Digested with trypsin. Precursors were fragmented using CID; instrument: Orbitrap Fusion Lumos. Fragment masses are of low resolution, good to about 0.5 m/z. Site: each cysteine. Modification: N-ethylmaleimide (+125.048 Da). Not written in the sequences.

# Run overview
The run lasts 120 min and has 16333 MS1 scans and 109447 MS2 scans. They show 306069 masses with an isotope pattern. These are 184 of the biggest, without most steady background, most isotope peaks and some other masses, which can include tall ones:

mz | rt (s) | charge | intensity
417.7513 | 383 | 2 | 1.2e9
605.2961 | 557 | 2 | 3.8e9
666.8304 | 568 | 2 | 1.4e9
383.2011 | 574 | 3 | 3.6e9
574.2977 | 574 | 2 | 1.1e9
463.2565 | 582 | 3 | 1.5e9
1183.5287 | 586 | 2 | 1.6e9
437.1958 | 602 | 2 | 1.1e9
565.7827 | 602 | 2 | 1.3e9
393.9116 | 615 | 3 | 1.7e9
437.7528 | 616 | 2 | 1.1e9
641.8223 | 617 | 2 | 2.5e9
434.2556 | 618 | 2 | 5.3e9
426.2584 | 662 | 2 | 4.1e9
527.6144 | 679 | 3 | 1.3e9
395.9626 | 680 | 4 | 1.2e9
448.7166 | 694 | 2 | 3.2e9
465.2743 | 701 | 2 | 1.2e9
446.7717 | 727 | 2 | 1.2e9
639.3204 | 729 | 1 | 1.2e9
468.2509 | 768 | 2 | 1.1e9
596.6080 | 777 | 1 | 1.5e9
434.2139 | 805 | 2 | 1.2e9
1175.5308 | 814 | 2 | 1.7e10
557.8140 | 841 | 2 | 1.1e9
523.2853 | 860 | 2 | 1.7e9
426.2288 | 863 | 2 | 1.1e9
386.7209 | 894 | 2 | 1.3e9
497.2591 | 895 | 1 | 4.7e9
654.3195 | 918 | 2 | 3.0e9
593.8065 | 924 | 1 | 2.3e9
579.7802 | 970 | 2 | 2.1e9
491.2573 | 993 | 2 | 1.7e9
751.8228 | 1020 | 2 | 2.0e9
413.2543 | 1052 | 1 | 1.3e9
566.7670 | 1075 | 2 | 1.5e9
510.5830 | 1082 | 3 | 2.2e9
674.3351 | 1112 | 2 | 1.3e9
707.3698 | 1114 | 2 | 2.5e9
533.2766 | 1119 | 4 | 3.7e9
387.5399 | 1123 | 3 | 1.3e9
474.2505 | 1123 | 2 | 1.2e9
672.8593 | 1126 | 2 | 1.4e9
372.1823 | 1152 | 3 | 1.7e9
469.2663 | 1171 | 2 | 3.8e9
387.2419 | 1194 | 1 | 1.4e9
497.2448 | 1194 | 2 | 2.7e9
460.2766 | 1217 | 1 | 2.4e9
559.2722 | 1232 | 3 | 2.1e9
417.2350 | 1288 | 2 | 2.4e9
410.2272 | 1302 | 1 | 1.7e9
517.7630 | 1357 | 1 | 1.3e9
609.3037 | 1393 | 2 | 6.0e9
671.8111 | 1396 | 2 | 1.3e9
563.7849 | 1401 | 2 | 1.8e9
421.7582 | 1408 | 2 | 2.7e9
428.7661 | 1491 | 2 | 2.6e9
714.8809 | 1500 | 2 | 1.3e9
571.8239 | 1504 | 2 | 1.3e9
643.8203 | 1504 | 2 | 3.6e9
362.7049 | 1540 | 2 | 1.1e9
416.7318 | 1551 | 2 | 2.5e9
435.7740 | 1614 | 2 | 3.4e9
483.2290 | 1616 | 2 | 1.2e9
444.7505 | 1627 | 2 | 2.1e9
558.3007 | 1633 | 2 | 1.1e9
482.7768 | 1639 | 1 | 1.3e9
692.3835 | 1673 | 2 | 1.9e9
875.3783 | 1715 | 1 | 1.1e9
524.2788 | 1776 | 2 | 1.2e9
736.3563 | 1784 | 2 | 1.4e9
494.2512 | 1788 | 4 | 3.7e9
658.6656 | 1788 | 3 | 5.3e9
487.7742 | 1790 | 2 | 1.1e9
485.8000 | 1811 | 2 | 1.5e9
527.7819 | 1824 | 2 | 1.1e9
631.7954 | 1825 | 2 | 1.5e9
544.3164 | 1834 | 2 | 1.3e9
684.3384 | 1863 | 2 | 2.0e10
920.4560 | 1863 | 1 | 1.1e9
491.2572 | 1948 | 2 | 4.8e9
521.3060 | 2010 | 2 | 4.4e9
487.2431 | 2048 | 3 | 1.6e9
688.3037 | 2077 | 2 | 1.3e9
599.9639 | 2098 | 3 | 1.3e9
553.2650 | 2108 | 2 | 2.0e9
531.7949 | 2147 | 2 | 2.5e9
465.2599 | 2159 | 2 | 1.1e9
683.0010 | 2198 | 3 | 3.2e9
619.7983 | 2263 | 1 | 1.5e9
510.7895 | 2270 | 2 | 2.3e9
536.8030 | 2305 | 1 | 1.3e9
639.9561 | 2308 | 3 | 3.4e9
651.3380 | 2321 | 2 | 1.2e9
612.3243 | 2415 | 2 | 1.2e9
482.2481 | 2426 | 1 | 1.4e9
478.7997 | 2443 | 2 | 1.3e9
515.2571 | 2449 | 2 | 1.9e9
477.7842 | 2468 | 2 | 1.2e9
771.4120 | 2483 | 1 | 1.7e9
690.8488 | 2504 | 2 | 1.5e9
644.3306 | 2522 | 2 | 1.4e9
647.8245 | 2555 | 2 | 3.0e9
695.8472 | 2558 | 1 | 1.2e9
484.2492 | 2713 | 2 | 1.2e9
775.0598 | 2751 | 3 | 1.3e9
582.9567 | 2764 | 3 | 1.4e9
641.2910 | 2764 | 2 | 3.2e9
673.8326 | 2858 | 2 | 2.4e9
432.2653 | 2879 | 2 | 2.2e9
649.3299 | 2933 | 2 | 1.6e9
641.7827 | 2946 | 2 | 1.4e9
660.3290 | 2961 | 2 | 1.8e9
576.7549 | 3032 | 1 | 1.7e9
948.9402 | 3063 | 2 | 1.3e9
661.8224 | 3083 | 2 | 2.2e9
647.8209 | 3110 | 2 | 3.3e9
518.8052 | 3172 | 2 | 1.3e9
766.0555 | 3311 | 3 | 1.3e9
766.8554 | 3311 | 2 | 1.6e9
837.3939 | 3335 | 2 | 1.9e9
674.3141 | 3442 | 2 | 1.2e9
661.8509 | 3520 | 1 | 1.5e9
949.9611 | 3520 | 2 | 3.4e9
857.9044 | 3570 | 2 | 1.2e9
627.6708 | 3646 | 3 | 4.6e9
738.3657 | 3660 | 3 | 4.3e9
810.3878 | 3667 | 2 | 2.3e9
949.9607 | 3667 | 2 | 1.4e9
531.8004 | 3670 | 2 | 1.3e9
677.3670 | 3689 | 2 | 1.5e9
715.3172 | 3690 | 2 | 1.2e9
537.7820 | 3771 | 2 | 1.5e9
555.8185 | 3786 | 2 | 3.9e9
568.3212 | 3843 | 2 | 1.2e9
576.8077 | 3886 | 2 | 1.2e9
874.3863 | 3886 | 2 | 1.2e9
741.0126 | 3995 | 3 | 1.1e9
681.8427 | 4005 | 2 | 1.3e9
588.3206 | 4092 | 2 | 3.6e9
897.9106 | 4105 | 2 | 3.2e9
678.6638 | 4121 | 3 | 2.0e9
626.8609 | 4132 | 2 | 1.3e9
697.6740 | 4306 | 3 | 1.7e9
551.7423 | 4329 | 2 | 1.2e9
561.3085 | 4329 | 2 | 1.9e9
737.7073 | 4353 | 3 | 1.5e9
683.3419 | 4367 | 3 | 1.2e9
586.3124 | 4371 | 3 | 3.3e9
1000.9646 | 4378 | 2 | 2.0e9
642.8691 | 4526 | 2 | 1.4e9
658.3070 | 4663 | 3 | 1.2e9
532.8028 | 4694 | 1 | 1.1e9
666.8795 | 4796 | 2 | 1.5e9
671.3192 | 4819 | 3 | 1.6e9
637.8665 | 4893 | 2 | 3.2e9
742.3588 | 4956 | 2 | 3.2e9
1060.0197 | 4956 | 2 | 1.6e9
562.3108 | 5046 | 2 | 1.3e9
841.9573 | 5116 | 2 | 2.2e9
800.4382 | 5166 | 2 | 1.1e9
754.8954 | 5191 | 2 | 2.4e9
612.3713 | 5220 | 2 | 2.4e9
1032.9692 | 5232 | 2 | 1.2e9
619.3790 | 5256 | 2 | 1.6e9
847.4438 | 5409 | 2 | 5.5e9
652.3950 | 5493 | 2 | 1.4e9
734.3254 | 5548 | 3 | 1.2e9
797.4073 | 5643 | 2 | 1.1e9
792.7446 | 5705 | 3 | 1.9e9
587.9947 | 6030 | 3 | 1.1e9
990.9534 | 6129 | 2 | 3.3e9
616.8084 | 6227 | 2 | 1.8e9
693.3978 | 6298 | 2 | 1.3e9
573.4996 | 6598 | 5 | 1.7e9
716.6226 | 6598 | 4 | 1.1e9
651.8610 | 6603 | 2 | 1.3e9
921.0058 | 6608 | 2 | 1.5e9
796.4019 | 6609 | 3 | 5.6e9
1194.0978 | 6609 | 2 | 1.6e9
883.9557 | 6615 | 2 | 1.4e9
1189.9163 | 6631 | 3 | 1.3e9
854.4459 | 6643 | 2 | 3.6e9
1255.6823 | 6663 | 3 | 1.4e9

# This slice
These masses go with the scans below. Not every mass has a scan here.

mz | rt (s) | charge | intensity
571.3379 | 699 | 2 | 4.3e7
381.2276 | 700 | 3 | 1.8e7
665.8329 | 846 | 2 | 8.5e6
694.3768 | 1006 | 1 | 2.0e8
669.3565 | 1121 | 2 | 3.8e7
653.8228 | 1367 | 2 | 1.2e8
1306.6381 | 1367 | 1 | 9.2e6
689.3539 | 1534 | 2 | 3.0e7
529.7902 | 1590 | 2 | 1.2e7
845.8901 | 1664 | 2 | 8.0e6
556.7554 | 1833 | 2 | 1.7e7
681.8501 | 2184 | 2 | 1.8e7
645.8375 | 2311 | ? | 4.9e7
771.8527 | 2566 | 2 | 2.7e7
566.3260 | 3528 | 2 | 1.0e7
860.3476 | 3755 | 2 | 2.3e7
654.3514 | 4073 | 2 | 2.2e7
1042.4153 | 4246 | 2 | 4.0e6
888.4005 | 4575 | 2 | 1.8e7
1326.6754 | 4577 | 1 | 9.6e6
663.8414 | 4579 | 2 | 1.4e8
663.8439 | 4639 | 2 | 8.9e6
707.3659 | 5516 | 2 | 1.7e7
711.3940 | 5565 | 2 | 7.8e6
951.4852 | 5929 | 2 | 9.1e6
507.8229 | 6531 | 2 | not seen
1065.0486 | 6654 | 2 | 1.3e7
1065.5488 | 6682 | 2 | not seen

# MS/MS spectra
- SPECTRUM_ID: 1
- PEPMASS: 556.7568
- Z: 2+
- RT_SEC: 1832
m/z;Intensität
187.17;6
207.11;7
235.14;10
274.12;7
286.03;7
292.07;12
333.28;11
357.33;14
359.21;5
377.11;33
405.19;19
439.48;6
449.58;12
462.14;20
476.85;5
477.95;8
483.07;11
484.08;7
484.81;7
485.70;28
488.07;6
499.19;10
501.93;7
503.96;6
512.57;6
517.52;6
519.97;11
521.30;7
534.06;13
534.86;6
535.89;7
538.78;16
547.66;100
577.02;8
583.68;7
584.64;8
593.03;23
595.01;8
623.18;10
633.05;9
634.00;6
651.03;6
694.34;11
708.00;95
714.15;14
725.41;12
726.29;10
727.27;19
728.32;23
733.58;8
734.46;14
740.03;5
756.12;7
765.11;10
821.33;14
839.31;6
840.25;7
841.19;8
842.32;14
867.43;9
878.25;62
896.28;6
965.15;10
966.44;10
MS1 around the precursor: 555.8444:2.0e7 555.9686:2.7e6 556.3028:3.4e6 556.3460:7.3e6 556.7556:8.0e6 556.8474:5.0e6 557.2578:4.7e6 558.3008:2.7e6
Suggested sequence: FSGIDMESAR (99%)
Fragment assignments: 207.11 [a2] | 235.14 [b2] | 274.12 [b3-18] | 292.07 [b3] | 333.28 [y3] | 377.11 [a4] | 405.19 [b4] | 462.14 [y4] | 483.07 [y9^2] | 519.97 [b5] | 547.66 [parent-18^2] | 593.03 [y5] | 633.05 [b6-18] | 651.03 [b6] | 708.00 [y6] | 821.33 [y7] | 839.31 [a8] | 867.43 [b8] | 878.25 [y8] | 965.15 [y9]

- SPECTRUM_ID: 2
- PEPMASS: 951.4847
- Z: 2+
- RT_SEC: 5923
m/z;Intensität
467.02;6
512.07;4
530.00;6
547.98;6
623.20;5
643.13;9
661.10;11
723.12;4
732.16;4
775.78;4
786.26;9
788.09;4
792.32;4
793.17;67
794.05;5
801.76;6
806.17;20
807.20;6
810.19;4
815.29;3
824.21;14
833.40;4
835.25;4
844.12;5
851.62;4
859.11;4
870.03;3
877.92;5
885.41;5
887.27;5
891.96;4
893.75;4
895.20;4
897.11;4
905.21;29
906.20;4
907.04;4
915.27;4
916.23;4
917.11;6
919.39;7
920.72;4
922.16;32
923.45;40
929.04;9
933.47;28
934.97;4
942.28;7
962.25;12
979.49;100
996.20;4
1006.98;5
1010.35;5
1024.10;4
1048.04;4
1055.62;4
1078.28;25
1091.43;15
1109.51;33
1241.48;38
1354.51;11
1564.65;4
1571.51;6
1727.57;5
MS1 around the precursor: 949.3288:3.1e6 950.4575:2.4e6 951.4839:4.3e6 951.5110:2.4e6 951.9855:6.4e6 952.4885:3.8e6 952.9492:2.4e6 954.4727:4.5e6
Suggested sequence: SLVTFIYVGEPTQEYR (99%)
Fragment assignments: 467.02 [y3] | 530.00 [b5-18] | 547.98 [b5] | 643.13 [b6-18] | 661.10 [b6] | 793.17 [y6] | 794.05 [y6+i] | 801.76 [y13^2] | 806.17 [b7-18] | 807.20 [b7-18+i] | 824.21 [b7] | 905.21 [y7-17 or b8-18] | 922.16 [y7] | 923.45 [b8] | 942.28 [parent-18^2] | 962.25 [b9-18 or y8-17] | 979.49 [y8] | 1078.28 [y9] | 1091.43 [b10-18] | 1109.51 [b10] | 1241.48 [y10] | 1354.51 [y11] | 1564.65 [b14] | 1727.57 [b15]

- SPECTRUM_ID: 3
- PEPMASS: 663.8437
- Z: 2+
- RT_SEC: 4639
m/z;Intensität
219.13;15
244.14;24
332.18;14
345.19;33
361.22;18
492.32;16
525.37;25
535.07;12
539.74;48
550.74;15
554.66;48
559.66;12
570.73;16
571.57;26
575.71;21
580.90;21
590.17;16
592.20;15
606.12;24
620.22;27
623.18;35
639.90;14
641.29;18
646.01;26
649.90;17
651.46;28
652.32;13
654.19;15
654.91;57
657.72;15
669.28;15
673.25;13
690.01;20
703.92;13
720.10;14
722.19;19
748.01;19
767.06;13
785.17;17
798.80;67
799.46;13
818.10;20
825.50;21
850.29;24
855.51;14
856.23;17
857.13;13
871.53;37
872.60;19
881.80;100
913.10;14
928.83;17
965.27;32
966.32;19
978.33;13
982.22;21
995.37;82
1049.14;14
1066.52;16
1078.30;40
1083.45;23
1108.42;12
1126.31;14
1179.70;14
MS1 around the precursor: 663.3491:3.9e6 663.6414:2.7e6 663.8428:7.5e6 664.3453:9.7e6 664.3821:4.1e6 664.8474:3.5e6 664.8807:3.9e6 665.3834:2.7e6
Suggested sequence: FTCQVYVLTK (95%)
Fragment assignments: 361.22 [y3] | 539.74 [y8^2] | 590.17 [y9^2] | 623.18 [y5] | 654.91 [parent-18^2] | 722.19 [y6] | 850.29 [y7] | 1078.30 [y8]

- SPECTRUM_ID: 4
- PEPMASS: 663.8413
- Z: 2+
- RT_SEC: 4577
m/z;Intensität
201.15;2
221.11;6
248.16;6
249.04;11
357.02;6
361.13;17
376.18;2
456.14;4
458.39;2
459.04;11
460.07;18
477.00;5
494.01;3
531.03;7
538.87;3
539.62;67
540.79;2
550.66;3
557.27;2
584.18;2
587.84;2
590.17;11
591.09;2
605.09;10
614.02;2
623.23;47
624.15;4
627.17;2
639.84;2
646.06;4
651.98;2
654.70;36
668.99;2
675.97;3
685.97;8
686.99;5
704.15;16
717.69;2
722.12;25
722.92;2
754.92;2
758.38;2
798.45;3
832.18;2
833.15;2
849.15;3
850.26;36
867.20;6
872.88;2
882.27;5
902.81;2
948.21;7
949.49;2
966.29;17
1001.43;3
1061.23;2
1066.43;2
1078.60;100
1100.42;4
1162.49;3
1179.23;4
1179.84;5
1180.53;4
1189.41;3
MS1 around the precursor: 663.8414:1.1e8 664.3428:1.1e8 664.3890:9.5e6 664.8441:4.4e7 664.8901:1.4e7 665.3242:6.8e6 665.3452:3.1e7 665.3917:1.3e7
Same precursor as scan 3. The peaks in common include that scan's y3, y5, y6, y7, y8, y8^2 and y9^2.
Suggested sequence: FTCQVYVLTK (99%)
Fragment assignments: 221.11 [a2] | 248.16 [y2] | 249.04 [b2] | 361.13 [y3] | 459.04 [b3-18] | 460.07 [y4] | 477.00 [b3] | 539.62 [y8^2] | 590.17 [y9^2] | 605.09 [b4] | 623.23 [y5] | 624.15 [y5+i] | 654.70 [parent-18^2] | 685.97 [b5-18] | 704.15 [b5] | 722.12 [y6] | 722.92 [y6+i] | 849.15 [b6-18] | 850.26 [y7] | 867.20 [b6] | 948.21 [b7-18] | 966.29 [b7] | 1078.60 [y8] | 1180.53 [b9]

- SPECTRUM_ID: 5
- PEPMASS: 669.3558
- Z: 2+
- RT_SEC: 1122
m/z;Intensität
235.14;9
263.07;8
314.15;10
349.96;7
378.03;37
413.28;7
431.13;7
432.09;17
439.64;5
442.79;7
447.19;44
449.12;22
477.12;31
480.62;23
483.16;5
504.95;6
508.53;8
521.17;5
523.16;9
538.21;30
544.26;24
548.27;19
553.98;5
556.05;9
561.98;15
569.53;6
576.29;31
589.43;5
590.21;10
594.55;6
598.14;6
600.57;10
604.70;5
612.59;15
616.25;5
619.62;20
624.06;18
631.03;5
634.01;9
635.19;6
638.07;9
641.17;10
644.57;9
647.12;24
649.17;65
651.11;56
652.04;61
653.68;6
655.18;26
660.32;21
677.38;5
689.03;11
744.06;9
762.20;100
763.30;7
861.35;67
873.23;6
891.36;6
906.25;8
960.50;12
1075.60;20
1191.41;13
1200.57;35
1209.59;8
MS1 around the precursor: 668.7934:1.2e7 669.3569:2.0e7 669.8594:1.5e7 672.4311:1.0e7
Suggested sequence: VYDVVISDGSRK (99%)
Fragment assignments: 235.14 [a2] | 263.07 [b2] | 349.96 [a3] | 378.03 [b3] | 431.13 [y8^2] | 447.19 [y4] | 449.12 [a4] | 477.12 [b4] | 480.62 [y9^2] | 538.21 [y10^2] | 544.26 [y5-18] | 548.27 [a5] | 561.98 [y5] | 576.29 [b5] | 619.62 [y11^2] | 649.17 [y6] | 660.32 [parent-18^2] | 689.03 [b6] | 762.20 [y7] | 763.30 [y7+i] | 861.35 [y8] | 873.23 [b8-18] | 891.36 [b8] | 960.50 [y9] | 1075.60 [y10] | 1191.41 [b11]

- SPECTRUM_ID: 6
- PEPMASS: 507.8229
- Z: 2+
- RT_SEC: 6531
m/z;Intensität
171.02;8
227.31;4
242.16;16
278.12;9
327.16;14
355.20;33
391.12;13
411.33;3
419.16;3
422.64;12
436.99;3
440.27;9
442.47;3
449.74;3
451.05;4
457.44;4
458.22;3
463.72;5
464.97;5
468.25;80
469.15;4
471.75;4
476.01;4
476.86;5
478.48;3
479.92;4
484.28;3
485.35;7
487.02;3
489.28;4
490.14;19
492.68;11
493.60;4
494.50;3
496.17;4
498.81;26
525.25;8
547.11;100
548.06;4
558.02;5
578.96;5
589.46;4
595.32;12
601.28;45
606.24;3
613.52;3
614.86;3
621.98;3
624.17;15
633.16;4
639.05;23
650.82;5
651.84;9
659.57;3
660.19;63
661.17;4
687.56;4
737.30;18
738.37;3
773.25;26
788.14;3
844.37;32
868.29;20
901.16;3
Suggested sequence: GLAILGVLMK (99%)
Fragment assignments: 171.02 [b2] | 242.16 [b3] | 278.12 [y2] | 327.16 [a4] | 355.20 [b4] | 391.12 [y3] | 422.64 [y8^2] | 468.25 [b5] | 469.15 [b5+i] | 490.14 [y4] | 498.81 [parent-18^2] | 525.25 [b6] | 547.11 [y5] | 548.06 [y5+i] | 606.24 [b7-18] | 624.17 [b7] | 660.19 [y6] | 661.17 [y6+i] | 737.30 [b8] | 738.37 [b8+i] | 773.25 [y7] | 844.37 [y8] | 868.29 [b9]

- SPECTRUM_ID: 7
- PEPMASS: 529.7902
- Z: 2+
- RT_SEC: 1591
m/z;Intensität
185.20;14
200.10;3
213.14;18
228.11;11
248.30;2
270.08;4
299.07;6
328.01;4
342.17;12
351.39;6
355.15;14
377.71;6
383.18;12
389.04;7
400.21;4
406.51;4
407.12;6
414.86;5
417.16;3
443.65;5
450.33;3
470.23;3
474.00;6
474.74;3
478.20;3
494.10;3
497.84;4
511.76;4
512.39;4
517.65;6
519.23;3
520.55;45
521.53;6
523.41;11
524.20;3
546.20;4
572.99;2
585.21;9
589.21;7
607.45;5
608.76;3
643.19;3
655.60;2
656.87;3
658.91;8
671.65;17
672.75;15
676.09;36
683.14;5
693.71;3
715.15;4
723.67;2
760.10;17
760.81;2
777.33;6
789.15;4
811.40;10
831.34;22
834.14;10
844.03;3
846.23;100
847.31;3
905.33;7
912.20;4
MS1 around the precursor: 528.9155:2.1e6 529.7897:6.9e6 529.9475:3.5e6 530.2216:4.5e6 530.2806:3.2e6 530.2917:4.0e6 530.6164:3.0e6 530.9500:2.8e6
Suggested sequence: LVGLSDPETK (99%)
Fragment assignments: 185.20 [a2] | 213.14 [b2] | 270.08 [b3] | 355.15 [a4] | 383.18 [b4] | 470.23 [b5] | 520.55 [parent-18^2] | 585.21 [b6] | 589.21 [y5] | 676.09 [y6] | 811.40 [b8] | 846.23 [y8] | 847.31 [y8+i]

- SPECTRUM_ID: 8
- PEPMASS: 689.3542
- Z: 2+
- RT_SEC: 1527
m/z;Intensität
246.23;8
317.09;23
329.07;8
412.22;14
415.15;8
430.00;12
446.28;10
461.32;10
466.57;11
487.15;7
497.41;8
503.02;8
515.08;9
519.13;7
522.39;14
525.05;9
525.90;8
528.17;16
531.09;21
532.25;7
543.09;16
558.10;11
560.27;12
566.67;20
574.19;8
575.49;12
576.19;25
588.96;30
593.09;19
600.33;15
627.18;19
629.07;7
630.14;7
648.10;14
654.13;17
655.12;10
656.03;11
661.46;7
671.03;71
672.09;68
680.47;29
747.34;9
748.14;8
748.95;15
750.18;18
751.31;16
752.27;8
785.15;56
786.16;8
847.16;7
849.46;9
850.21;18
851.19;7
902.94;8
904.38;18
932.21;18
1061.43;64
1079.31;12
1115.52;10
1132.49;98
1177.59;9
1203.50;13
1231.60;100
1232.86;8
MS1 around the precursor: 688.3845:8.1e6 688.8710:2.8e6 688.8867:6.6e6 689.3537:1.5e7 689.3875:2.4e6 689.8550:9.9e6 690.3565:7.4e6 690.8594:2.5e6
Suggested sequence: RELEQEFEAVK (99%)
Fragment assignments: 246.23 [y2] | 317.09 [y3] | 446.28 [y4] | 528.17 [b4] | 576.19 [y5-17] | 593.09 [y5] | 656.03 [b5] | 680.47 [parent-18^2] | 785.15 [b6] | 786.16 [b6+i] | 850.21 [y7] | 851.19 [y7+i] | 932.21 [b7] | 1061.43 [b8] | 1115.52 [b9-17] | 1132.49 [b9] | 1203.50 [y10-18 or a10] | 1231.60 [b10]

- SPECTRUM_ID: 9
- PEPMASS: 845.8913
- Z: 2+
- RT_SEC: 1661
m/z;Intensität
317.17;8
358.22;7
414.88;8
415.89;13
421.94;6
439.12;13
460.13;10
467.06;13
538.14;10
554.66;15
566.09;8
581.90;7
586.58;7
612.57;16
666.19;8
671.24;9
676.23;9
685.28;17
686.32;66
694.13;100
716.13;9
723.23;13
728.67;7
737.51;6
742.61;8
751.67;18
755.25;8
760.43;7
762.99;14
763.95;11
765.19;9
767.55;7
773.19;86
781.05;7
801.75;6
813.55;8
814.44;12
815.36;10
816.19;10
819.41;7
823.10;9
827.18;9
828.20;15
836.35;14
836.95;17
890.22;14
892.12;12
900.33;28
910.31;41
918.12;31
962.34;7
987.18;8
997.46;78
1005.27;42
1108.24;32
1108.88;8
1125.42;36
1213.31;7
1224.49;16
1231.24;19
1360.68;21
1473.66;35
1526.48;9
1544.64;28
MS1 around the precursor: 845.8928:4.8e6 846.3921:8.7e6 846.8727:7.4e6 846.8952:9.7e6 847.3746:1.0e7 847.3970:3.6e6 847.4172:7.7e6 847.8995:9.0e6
Suggested sequence: GMDYVQSHSPEEIAK (99%)
Fragment assignments: 439.12 [a4] | 460.13 [y4] | 467.06 [b4] | 538.14 [a5] | 566.09 [b5] | 666.19 [a6] | 676.23 [b6-18] | 686.32 [y6] | 694.13 [b6] | 751.67 [y13^2] | 755.25 [y7-18] | 773.19 [y7] | 781.05 [b7] | 836.95 [parent-18^2] | 890.22 [a8] | 900.33 [b8-18] | 910.31 [y8] | 918.12 [b8] | 987.18 [b9-18] | 997.46 [y9] | 1005.27 [b9] | 1125.42 [y10] | 1213.31 [b11-18] | 1224.49 [y11] | 1231.24 [b11] | 1473.66 [b13] | 1526.48 [b14-18] | 1544.64 [b14]

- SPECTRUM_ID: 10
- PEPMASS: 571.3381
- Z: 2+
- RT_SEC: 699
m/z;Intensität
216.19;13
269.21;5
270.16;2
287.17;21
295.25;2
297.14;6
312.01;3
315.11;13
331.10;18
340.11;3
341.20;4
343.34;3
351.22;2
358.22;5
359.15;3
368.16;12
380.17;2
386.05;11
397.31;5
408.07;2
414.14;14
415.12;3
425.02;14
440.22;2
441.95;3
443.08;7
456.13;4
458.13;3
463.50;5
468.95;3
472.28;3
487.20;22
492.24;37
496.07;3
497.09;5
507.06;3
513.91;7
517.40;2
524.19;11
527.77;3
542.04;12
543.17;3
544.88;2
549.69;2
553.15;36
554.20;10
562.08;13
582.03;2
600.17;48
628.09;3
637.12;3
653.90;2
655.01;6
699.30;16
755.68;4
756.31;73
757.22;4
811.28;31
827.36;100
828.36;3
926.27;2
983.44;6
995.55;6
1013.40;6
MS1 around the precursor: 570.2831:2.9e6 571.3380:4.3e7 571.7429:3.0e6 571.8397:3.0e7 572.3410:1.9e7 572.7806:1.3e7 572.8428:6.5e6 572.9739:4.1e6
Suggested sequence: SAGVAGVIRPSK (99%)
Fragment assignments: 216.19 [b3] | 287.17 [a4] | 297.14 [b4-18] | 315.11 [b4] | 331.10 [y3] | 368.16 [b5-18] | 386.05 [b5] | 414.14 [y8^2] | 425.02 [b6-18] | 443.08 [b6] | 487.20 [y4] | 492.24 [y10^2] | 524.19 [b7-18] | 542.04 [b7] | 543.17 [b7+i] | 562.08 [parent-18^2] | 600.17 [y5] | 699.30 [y6] | 756.31 [y7] | 757.22 [y7+i] | 811.28 [b9] | 827.36 [y8] | 828.36 [y8+i] | 983.44 [y10] | 995.55 [b11]

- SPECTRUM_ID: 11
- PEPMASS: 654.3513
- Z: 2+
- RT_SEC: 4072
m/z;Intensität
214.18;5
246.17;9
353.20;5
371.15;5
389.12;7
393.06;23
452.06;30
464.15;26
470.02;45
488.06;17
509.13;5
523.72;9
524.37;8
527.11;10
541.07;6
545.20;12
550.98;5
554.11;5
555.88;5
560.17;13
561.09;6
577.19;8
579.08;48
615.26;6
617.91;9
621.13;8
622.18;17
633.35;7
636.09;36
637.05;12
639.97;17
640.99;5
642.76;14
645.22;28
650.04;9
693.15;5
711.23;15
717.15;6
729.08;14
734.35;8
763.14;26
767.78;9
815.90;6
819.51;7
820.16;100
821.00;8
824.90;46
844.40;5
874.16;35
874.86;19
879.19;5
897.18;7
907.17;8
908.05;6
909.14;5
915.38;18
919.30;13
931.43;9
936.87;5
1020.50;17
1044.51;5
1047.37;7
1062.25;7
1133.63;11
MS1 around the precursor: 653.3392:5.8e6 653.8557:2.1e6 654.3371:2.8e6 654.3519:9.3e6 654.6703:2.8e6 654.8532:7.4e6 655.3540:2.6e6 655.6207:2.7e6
Suggested sequence: STVTVGLADAFAR (99%)
Fragment assignments: 246.17 [y2] | 371.15 [b4-18] | 389.12 [b4] | 393.06 [y3] | 464.15 [y4] | 470.02 [b5-18] | 488.06 [b5] | 527.11 [b6-18] | 545.20 [b6] | 560.17 [y11^2] | 579.08 [y5] | 645.22 [parent-18^2] | 650.04 [y6] | 711.23 [b8-18] | 729.08 [b8] | 763.14 [y7] | 820.16 [y8] | 821.00 [y8+i] | 844.40 [b9] | 897.18 [b10-18] | 915.38 [b10] | 919.30 [y9] | 1020.50 [y10] | 1044.51 [b11-18] | 1062.25 [b11] | 1133.63 [b12]

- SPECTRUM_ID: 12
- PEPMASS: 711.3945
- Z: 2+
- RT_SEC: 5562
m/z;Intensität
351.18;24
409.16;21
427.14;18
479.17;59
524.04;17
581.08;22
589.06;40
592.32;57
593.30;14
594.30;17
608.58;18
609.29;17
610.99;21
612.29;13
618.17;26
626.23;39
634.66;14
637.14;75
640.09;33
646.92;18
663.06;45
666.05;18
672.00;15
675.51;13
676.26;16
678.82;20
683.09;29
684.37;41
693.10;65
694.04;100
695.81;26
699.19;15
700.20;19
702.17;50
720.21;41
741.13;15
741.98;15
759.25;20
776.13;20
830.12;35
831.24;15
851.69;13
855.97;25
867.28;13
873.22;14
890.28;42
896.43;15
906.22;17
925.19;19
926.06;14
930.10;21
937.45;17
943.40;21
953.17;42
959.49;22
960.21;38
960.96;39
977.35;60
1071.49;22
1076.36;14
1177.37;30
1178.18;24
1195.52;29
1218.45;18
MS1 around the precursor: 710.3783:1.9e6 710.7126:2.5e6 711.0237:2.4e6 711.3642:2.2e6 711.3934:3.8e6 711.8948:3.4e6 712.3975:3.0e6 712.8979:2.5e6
Suggested sequence: MITVSNLAIQFGK (99%)
Fragment assignments: 351.18 [y3] | 427.14 [b4-18] | 479.17 [y4] | 589.06 [y11^2] | 592.32 [y5] | 593.30 [y5+i] | 663.06 [y6] | 702.17 [parent-18^2] | 741.13 [b7-18] | 759.25 [b7] | 776.13 [y7] | 830.12 [b8] | 831.24 [b8+i] | 890.28 [y8] | 925.19 [b9-18] | 926.06 [b9-18+i] | 943.40 [b9] | 977.35 [y9] | 1071.49 [b10] | 1076.36 [y10] | 1177.37 [y11] | 1178.18 [y11+i] | 1218.45 [b11]

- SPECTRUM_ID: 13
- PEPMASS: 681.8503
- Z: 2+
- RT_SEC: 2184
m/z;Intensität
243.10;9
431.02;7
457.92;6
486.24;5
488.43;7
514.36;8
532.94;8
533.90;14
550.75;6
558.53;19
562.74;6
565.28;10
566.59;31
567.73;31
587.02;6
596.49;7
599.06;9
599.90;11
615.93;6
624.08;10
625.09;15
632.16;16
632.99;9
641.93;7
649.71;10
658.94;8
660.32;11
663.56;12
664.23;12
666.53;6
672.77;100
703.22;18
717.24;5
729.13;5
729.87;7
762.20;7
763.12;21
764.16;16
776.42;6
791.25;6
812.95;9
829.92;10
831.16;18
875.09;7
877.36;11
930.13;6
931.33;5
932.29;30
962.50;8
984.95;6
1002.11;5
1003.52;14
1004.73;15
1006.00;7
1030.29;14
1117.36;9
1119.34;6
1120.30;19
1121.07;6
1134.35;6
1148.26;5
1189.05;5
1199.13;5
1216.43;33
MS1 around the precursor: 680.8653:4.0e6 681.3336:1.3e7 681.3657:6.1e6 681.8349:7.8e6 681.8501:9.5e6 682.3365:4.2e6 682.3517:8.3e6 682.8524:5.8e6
Suggested sequence: IDMATQNTELVK (99%)
Fragment assignments: 431.02 [b4] | 625.09 [y11^2] | 632.16 [a6] | 660.32 [b6] | 672.77 [parent-18^2] | 703.22 [y6] | 831.16 [y7] | 875.09 [b8] | 932.29 [y8] | 1003.52 [y9] | 1117.36 [b10] | 1134.35 [y10] | 1216.43 [b11]

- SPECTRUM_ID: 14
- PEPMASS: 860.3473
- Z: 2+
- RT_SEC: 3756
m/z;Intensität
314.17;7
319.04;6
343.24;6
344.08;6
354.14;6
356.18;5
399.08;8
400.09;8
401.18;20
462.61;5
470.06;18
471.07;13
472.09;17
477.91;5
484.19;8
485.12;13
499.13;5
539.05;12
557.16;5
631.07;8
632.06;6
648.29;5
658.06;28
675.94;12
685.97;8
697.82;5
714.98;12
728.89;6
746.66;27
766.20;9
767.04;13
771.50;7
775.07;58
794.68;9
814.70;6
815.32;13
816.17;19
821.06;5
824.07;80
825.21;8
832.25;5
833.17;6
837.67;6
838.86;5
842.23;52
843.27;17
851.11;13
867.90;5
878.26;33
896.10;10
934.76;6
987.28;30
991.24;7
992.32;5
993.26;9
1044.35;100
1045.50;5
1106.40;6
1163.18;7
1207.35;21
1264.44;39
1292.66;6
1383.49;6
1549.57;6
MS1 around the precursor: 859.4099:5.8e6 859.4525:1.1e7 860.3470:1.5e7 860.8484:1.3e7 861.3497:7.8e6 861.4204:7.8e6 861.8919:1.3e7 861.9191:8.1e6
Suggested sequence: GLGCGYGYGCGYGSR (99%)
Fragment assignments: 319.04 [y3] | 485.12 [a5 or y8-18^2] | 539.05 [y5] | 648.29 [a6] | 658.06 [b6-18] | 675.94 [b6] | 714.98 [b7-18] | 746.66 [y12^2] | 766.20 [y13-18^2] | 767.04 [y6] | 775.07 [y13^2] | 824.07 [y7] | 825.21 [y7+i] | 851.11 [parent-18^2] | 878.26 [b8-18] | 896.10 [b8] | 987.28 [y8] | 1044.35 [y9] | 1045.50 [y9+i] | 1163.18 [b10-18] | 1207.35 [y10] | 1264.44 [y11] | 1383.49 [b12-18] | 1549.57 [y13]

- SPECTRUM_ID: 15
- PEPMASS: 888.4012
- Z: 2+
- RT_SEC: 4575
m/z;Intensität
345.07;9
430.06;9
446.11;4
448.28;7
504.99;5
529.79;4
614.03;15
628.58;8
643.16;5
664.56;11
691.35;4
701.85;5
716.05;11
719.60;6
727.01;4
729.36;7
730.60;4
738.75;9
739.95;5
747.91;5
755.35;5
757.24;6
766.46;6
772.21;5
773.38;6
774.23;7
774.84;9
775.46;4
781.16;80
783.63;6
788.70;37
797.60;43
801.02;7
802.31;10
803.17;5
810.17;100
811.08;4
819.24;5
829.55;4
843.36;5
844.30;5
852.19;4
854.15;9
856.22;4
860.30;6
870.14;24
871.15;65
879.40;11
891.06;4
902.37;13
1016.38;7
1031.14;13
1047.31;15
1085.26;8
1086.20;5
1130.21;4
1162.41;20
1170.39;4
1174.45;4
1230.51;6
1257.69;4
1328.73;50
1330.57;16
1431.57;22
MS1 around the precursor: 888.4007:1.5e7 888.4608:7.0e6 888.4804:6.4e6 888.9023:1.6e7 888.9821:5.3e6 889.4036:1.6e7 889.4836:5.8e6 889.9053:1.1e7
Suggested sequence: GVPEYDVMRDPATYY (99%)
Fragment assignments: 345.07 [y2] | 446.11 [y3] | 614.03 [y5] | 643.16 [b6-18] | 729.36 [y6] | 797.60 [b14^2] | 810.17 [y13^2] | 879.40 [parent-18^2] | 1016.38 [y8] | 1047.31 [b9] | 1162.41 [b10] | 1230.51 [y10] | 1330.57 [b12] | 1431.57 [b13]

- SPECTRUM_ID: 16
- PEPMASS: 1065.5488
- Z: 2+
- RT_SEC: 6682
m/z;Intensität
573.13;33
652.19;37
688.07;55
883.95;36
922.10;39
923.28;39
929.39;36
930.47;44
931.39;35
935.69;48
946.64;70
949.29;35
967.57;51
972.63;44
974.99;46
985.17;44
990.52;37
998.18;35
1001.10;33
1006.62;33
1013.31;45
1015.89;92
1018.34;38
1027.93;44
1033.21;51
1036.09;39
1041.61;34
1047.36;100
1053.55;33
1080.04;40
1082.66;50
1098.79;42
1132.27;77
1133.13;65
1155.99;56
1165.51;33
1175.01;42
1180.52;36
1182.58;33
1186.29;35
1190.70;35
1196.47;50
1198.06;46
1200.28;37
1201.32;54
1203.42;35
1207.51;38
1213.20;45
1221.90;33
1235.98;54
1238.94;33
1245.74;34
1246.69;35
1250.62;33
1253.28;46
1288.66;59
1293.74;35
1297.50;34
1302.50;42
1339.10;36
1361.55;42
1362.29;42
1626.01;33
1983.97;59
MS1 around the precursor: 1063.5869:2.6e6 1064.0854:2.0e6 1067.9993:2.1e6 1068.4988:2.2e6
Suggested sequence: YIDLSEYITTELDAELLK as its M+1 isotope (55%)
Fragment assignments: 573.13 [y5] | 688.07 [y6] | 930.47 [y8] | 1132.27 [y10] | 1133.13 [y10+i]

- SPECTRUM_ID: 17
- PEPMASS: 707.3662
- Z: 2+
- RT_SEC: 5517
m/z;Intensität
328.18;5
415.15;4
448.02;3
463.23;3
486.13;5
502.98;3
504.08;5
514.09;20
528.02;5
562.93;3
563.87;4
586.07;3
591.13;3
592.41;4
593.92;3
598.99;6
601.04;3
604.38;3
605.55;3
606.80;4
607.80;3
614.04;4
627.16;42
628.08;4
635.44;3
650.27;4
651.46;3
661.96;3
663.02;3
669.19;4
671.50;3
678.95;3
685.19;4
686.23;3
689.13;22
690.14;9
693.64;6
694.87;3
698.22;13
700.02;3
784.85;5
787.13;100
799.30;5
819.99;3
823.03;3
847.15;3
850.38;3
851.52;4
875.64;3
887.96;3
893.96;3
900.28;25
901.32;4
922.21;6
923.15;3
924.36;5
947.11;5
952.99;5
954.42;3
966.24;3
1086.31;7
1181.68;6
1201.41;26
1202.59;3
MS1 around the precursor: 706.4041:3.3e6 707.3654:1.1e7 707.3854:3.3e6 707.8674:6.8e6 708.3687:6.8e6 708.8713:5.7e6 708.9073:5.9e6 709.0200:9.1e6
Suggested sequence: VIDWLPLEDDAK (90%)
Fragment assignments: 448.02 [y4] | 486.13 [a4] | 514.09 [b4] | 627.16 [b5] | 628.08 [b5+i] | 690.14 [y6] | 698.22 [parent-18^2] | 787.13 [y7] | 900.28 [y8] | 901.32 [y8+i] | 1086.31 [y9] | 1201.41 [y10] | 1202.59 [y10+i]

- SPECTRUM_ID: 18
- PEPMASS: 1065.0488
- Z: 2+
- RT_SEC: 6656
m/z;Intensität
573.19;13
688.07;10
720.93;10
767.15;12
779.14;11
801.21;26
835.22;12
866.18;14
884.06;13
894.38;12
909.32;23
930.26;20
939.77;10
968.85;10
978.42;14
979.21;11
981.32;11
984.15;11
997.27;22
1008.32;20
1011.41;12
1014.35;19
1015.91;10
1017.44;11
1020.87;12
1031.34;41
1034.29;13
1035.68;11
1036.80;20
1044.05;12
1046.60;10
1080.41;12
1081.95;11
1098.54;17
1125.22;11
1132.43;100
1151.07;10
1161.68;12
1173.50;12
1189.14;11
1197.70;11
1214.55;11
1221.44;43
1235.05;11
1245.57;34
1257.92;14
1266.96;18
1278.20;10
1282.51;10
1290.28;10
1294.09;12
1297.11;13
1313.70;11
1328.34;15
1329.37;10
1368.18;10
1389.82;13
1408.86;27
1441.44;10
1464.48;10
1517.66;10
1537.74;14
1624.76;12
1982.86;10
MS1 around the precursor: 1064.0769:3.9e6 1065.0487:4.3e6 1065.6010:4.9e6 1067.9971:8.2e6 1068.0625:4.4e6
Suggested sequence: YIDLSEYITTELDAELLK (99%)
Fragment assignments: 573.19 [y5] | 688.07 [y6] | 720.93 [b6] | 801.21 [y7] | 866.18 [b7-18] | 884.06 [b7] | 930.26 [y8] | 997.27 [b8] | 1014.35 [y9-17] | 1031.34 [y9] | 1080.41 [b9-18] | 1098.54 [b9] | 1132.43 [y10] | 1245.57 [y11] | 1328.34 [b11] | 1329.37 [b11+i] | 1441.44 [b12] | 1537.74 [y13] | 1624.76 [y14] | 1982.86 [b17]

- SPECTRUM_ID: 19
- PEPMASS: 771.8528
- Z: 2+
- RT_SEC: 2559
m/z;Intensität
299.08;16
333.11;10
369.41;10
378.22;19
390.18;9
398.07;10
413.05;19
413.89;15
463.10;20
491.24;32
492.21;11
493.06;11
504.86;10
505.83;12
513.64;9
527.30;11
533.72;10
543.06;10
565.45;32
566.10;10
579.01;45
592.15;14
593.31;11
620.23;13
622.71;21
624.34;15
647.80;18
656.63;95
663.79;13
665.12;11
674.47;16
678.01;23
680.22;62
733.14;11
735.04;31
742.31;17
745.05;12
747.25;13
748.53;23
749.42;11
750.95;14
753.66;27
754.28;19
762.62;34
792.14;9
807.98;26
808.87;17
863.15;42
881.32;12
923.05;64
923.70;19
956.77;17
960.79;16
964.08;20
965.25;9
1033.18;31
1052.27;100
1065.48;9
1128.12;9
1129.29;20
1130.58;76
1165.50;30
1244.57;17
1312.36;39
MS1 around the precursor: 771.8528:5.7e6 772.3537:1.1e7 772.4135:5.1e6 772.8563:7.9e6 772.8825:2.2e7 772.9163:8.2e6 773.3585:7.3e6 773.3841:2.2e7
Suggested sequence: MVFIEDGATSTDEK (99%)
Fragment assignments: 378.22 [b3] | 463.10 [a4] | 491.24 [b4] | 579.01 [y5] | 592.15 [a5] | 620.23 [b5] | 656.63 [y12^2] | 680.22 [y6] | 733.14 [y7-18] | 735.04 [b6] | 750.95 [y7] | 762.62 [parent-18^2] | 792.14 [b7] | 807.98 [y8] | 808.87 [y8+i] | 863.15 [b8] | 923.05 [y9] | 964.08 [b9] | 965.25 [b9+i] | 1033.18 [b10-18] | 1052.27 [y10] | 1165.50 [y11] | 1312.36 [y12]

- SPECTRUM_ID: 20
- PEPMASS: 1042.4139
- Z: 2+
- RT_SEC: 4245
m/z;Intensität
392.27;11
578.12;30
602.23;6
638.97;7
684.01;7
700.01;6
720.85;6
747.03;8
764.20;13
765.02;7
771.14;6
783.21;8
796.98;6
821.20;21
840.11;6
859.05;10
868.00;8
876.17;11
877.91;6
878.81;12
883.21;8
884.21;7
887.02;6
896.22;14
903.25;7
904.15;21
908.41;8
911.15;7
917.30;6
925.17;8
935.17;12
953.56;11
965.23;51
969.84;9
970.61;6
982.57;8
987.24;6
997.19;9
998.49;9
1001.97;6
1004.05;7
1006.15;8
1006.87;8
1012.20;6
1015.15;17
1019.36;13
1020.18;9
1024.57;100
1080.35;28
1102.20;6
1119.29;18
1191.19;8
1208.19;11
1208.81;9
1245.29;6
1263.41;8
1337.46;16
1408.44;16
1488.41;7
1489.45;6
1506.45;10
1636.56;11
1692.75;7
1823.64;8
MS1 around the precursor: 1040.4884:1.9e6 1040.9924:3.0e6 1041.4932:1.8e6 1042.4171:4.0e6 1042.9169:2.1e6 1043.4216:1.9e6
Suggested sequence: FEGNCAEQDGSGWWMNK (99%)
Fragment assignments: 578.12 [y4] | 747.03 [b6] | 764.20 [y5] | 765.02 [y5+i] | 821.20 [y6] | 859.05 [b7-17] | 876.17 [b7] | 904.15 [y15^2] | 908.41 [y7] | 965.23 [y8] | 987.24 [b8-17] | 1080.35 [y9] | 1102.20 [b9-17] | 1119.29 [b9] | 1245.29 [b11-18] | 1263.41 [b11] | 1337.46 [y11] | 1408.44 [y12] | 1488.41 [b13-18] | 1506.45 [b13] | 1636.56 [y13] | 1823.64 [b15]

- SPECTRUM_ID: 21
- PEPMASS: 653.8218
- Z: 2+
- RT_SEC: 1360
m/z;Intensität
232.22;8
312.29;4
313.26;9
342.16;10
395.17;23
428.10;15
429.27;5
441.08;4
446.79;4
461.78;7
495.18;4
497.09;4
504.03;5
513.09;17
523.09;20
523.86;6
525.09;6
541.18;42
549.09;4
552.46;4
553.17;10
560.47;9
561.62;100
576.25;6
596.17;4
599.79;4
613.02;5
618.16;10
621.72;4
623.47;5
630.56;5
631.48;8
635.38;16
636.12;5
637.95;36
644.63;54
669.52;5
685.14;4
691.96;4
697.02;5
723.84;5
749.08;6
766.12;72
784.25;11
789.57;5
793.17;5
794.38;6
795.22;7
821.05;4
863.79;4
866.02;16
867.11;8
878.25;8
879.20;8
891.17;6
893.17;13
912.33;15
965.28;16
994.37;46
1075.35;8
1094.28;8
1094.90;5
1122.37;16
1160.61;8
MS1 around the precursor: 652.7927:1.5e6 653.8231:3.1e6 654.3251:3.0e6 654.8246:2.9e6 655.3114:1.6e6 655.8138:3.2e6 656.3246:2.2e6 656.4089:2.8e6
Suggested sequence: AIQDIQDQYGR (99%)
Fragment assignments: 313.26 [b3] | 395.17 [y3] | 428.10 [b4] | 429.27 [b4+i] | 523.09 [y4] | 541.18 [b5] | 561.62 [y9^2] | 618.16 [y10^2] | 644.63 [parent-18^2] | 766.12 [y6] | 784.25 [b7] | 879.20 [y7] | 912.33 [b8] | 994.37 [y8] | 1075.35 [b9] | 1122.37 [y9]

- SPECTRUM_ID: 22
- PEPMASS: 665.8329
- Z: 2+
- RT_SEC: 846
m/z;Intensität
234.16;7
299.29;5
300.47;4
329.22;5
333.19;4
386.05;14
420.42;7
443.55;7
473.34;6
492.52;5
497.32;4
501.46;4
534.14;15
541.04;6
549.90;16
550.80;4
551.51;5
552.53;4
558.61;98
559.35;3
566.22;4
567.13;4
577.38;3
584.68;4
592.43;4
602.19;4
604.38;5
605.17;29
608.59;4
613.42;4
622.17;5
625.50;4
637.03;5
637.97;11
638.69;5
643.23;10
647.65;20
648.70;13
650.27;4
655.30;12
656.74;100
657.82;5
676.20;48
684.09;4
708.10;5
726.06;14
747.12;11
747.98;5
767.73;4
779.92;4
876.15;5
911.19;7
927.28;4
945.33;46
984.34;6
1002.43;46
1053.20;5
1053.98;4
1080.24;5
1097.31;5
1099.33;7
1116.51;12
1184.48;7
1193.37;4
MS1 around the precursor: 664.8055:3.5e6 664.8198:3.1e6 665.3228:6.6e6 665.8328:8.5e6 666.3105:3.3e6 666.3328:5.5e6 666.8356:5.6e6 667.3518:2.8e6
Suggested sequence: DVNGPTAAANSVSK (99%)
Fragment assignments: 234.16 [y2] | 333.19 [y3] | 386.05 [b4] | 534.14 [y5] | 549.90 [y12-18^2] | 558.61 [y12^2] | 566.22 [b6-18] | 605.17 [y6] | 637.03 [b7-18] | 637.97 [b7-17] | 655.30 [b7] | 656.74 [parent-18^2] | 676.20 [y7] | 708.10 [b8-18] | 726.06 [b8] | 747.12 [y8] | 747.98 [y8+i] | 911.19 [b10] | 927.28 [y10-18] | 945.33 [y10] | 984.34 [y11-18] | 1002.43 [y11] | 1097.31 [b12] | 1099.33 [y12-17] | 1116.51 [y12] | 1184.48 [b13]

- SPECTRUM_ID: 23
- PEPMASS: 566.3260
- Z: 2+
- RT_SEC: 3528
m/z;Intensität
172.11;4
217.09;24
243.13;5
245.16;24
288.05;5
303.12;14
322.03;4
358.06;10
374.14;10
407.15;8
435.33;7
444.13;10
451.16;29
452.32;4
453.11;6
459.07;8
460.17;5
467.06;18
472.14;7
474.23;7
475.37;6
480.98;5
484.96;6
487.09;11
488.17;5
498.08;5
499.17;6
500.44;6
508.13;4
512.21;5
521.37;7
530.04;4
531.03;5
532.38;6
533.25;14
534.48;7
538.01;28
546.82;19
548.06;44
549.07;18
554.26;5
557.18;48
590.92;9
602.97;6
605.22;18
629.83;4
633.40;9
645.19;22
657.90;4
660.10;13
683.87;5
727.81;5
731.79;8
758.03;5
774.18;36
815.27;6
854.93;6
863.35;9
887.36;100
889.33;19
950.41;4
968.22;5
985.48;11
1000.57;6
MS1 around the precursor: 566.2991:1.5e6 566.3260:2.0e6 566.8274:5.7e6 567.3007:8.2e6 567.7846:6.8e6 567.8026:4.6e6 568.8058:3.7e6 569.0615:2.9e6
Suggested sequence: MIINGETLIK (99%)
Fragment assignments: 217.09 [a2] | 243.13 [y2-17] | 245.16 [b2] | 358.06 [b3] | 444.13 [a4 or y8^2] | 472.14 [b4] | 474.23 [y4] | 512.21 [b5-17] | 557.18 [parent-18^2] | 660.10 [y6] | 774.18 [y7] | 887.36 [y8] | 985.48 [b9] | 1000.57 [y9]

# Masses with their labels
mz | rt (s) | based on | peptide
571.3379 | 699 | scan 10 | SAGVAGVIRPSK
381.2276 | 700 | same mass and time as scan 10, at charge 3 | SAGVAGVIRPSK
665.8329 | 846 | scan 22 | DVNGPTAAANSVSK
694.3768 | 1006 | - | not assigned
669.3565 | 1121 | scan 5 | VYDVVISDGSRK
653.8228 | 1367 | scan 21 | AIQDIQDQYGR
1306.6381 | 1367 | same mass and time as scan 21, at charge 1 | AIQDIQDQYGR
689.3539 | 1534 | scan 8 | RELEQEFEAVK
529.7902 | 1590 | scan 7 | LVGLSDPETK
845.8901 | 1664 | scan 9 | GMDYVQSHSPEEIAK
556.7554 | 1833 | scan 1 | FSGIDMESAR
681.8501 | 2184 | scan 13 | IDMATQNTELVK
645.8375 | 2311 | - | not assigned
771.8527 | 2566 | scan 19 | MVFIEDGATSTDEK
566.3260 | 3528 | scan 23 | MIINGETLIK
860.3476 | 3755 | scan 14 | GLGCGYGYGCGYGSR
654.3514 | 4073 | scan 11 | STVTVGLADAFAR
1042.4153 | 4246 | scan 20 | FEGNCAEQDGSGWWMNK
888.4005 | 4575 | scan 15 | GVPEYDVMRDPATYY
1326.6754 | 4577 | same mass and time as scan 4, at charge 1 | FTCQVYVLTK
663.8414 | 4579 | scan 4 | FTCQVYVLTK
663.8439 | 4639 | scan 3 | FTCQVYVLTK
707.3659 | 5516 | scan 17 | VIDWLPLEDDAK
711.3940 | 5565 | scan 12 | MITVSNLAIQFGK
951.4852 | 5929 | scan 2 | SLVTFIYVGEPTQEYR
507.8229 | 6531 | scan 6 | GLAILGVLMK
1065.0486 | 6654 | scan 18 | YIDLSEYITTELDAELLK
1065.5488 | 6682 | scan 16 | YIDLSEYITTELDAELLK as its M+1 isotope (uncertain)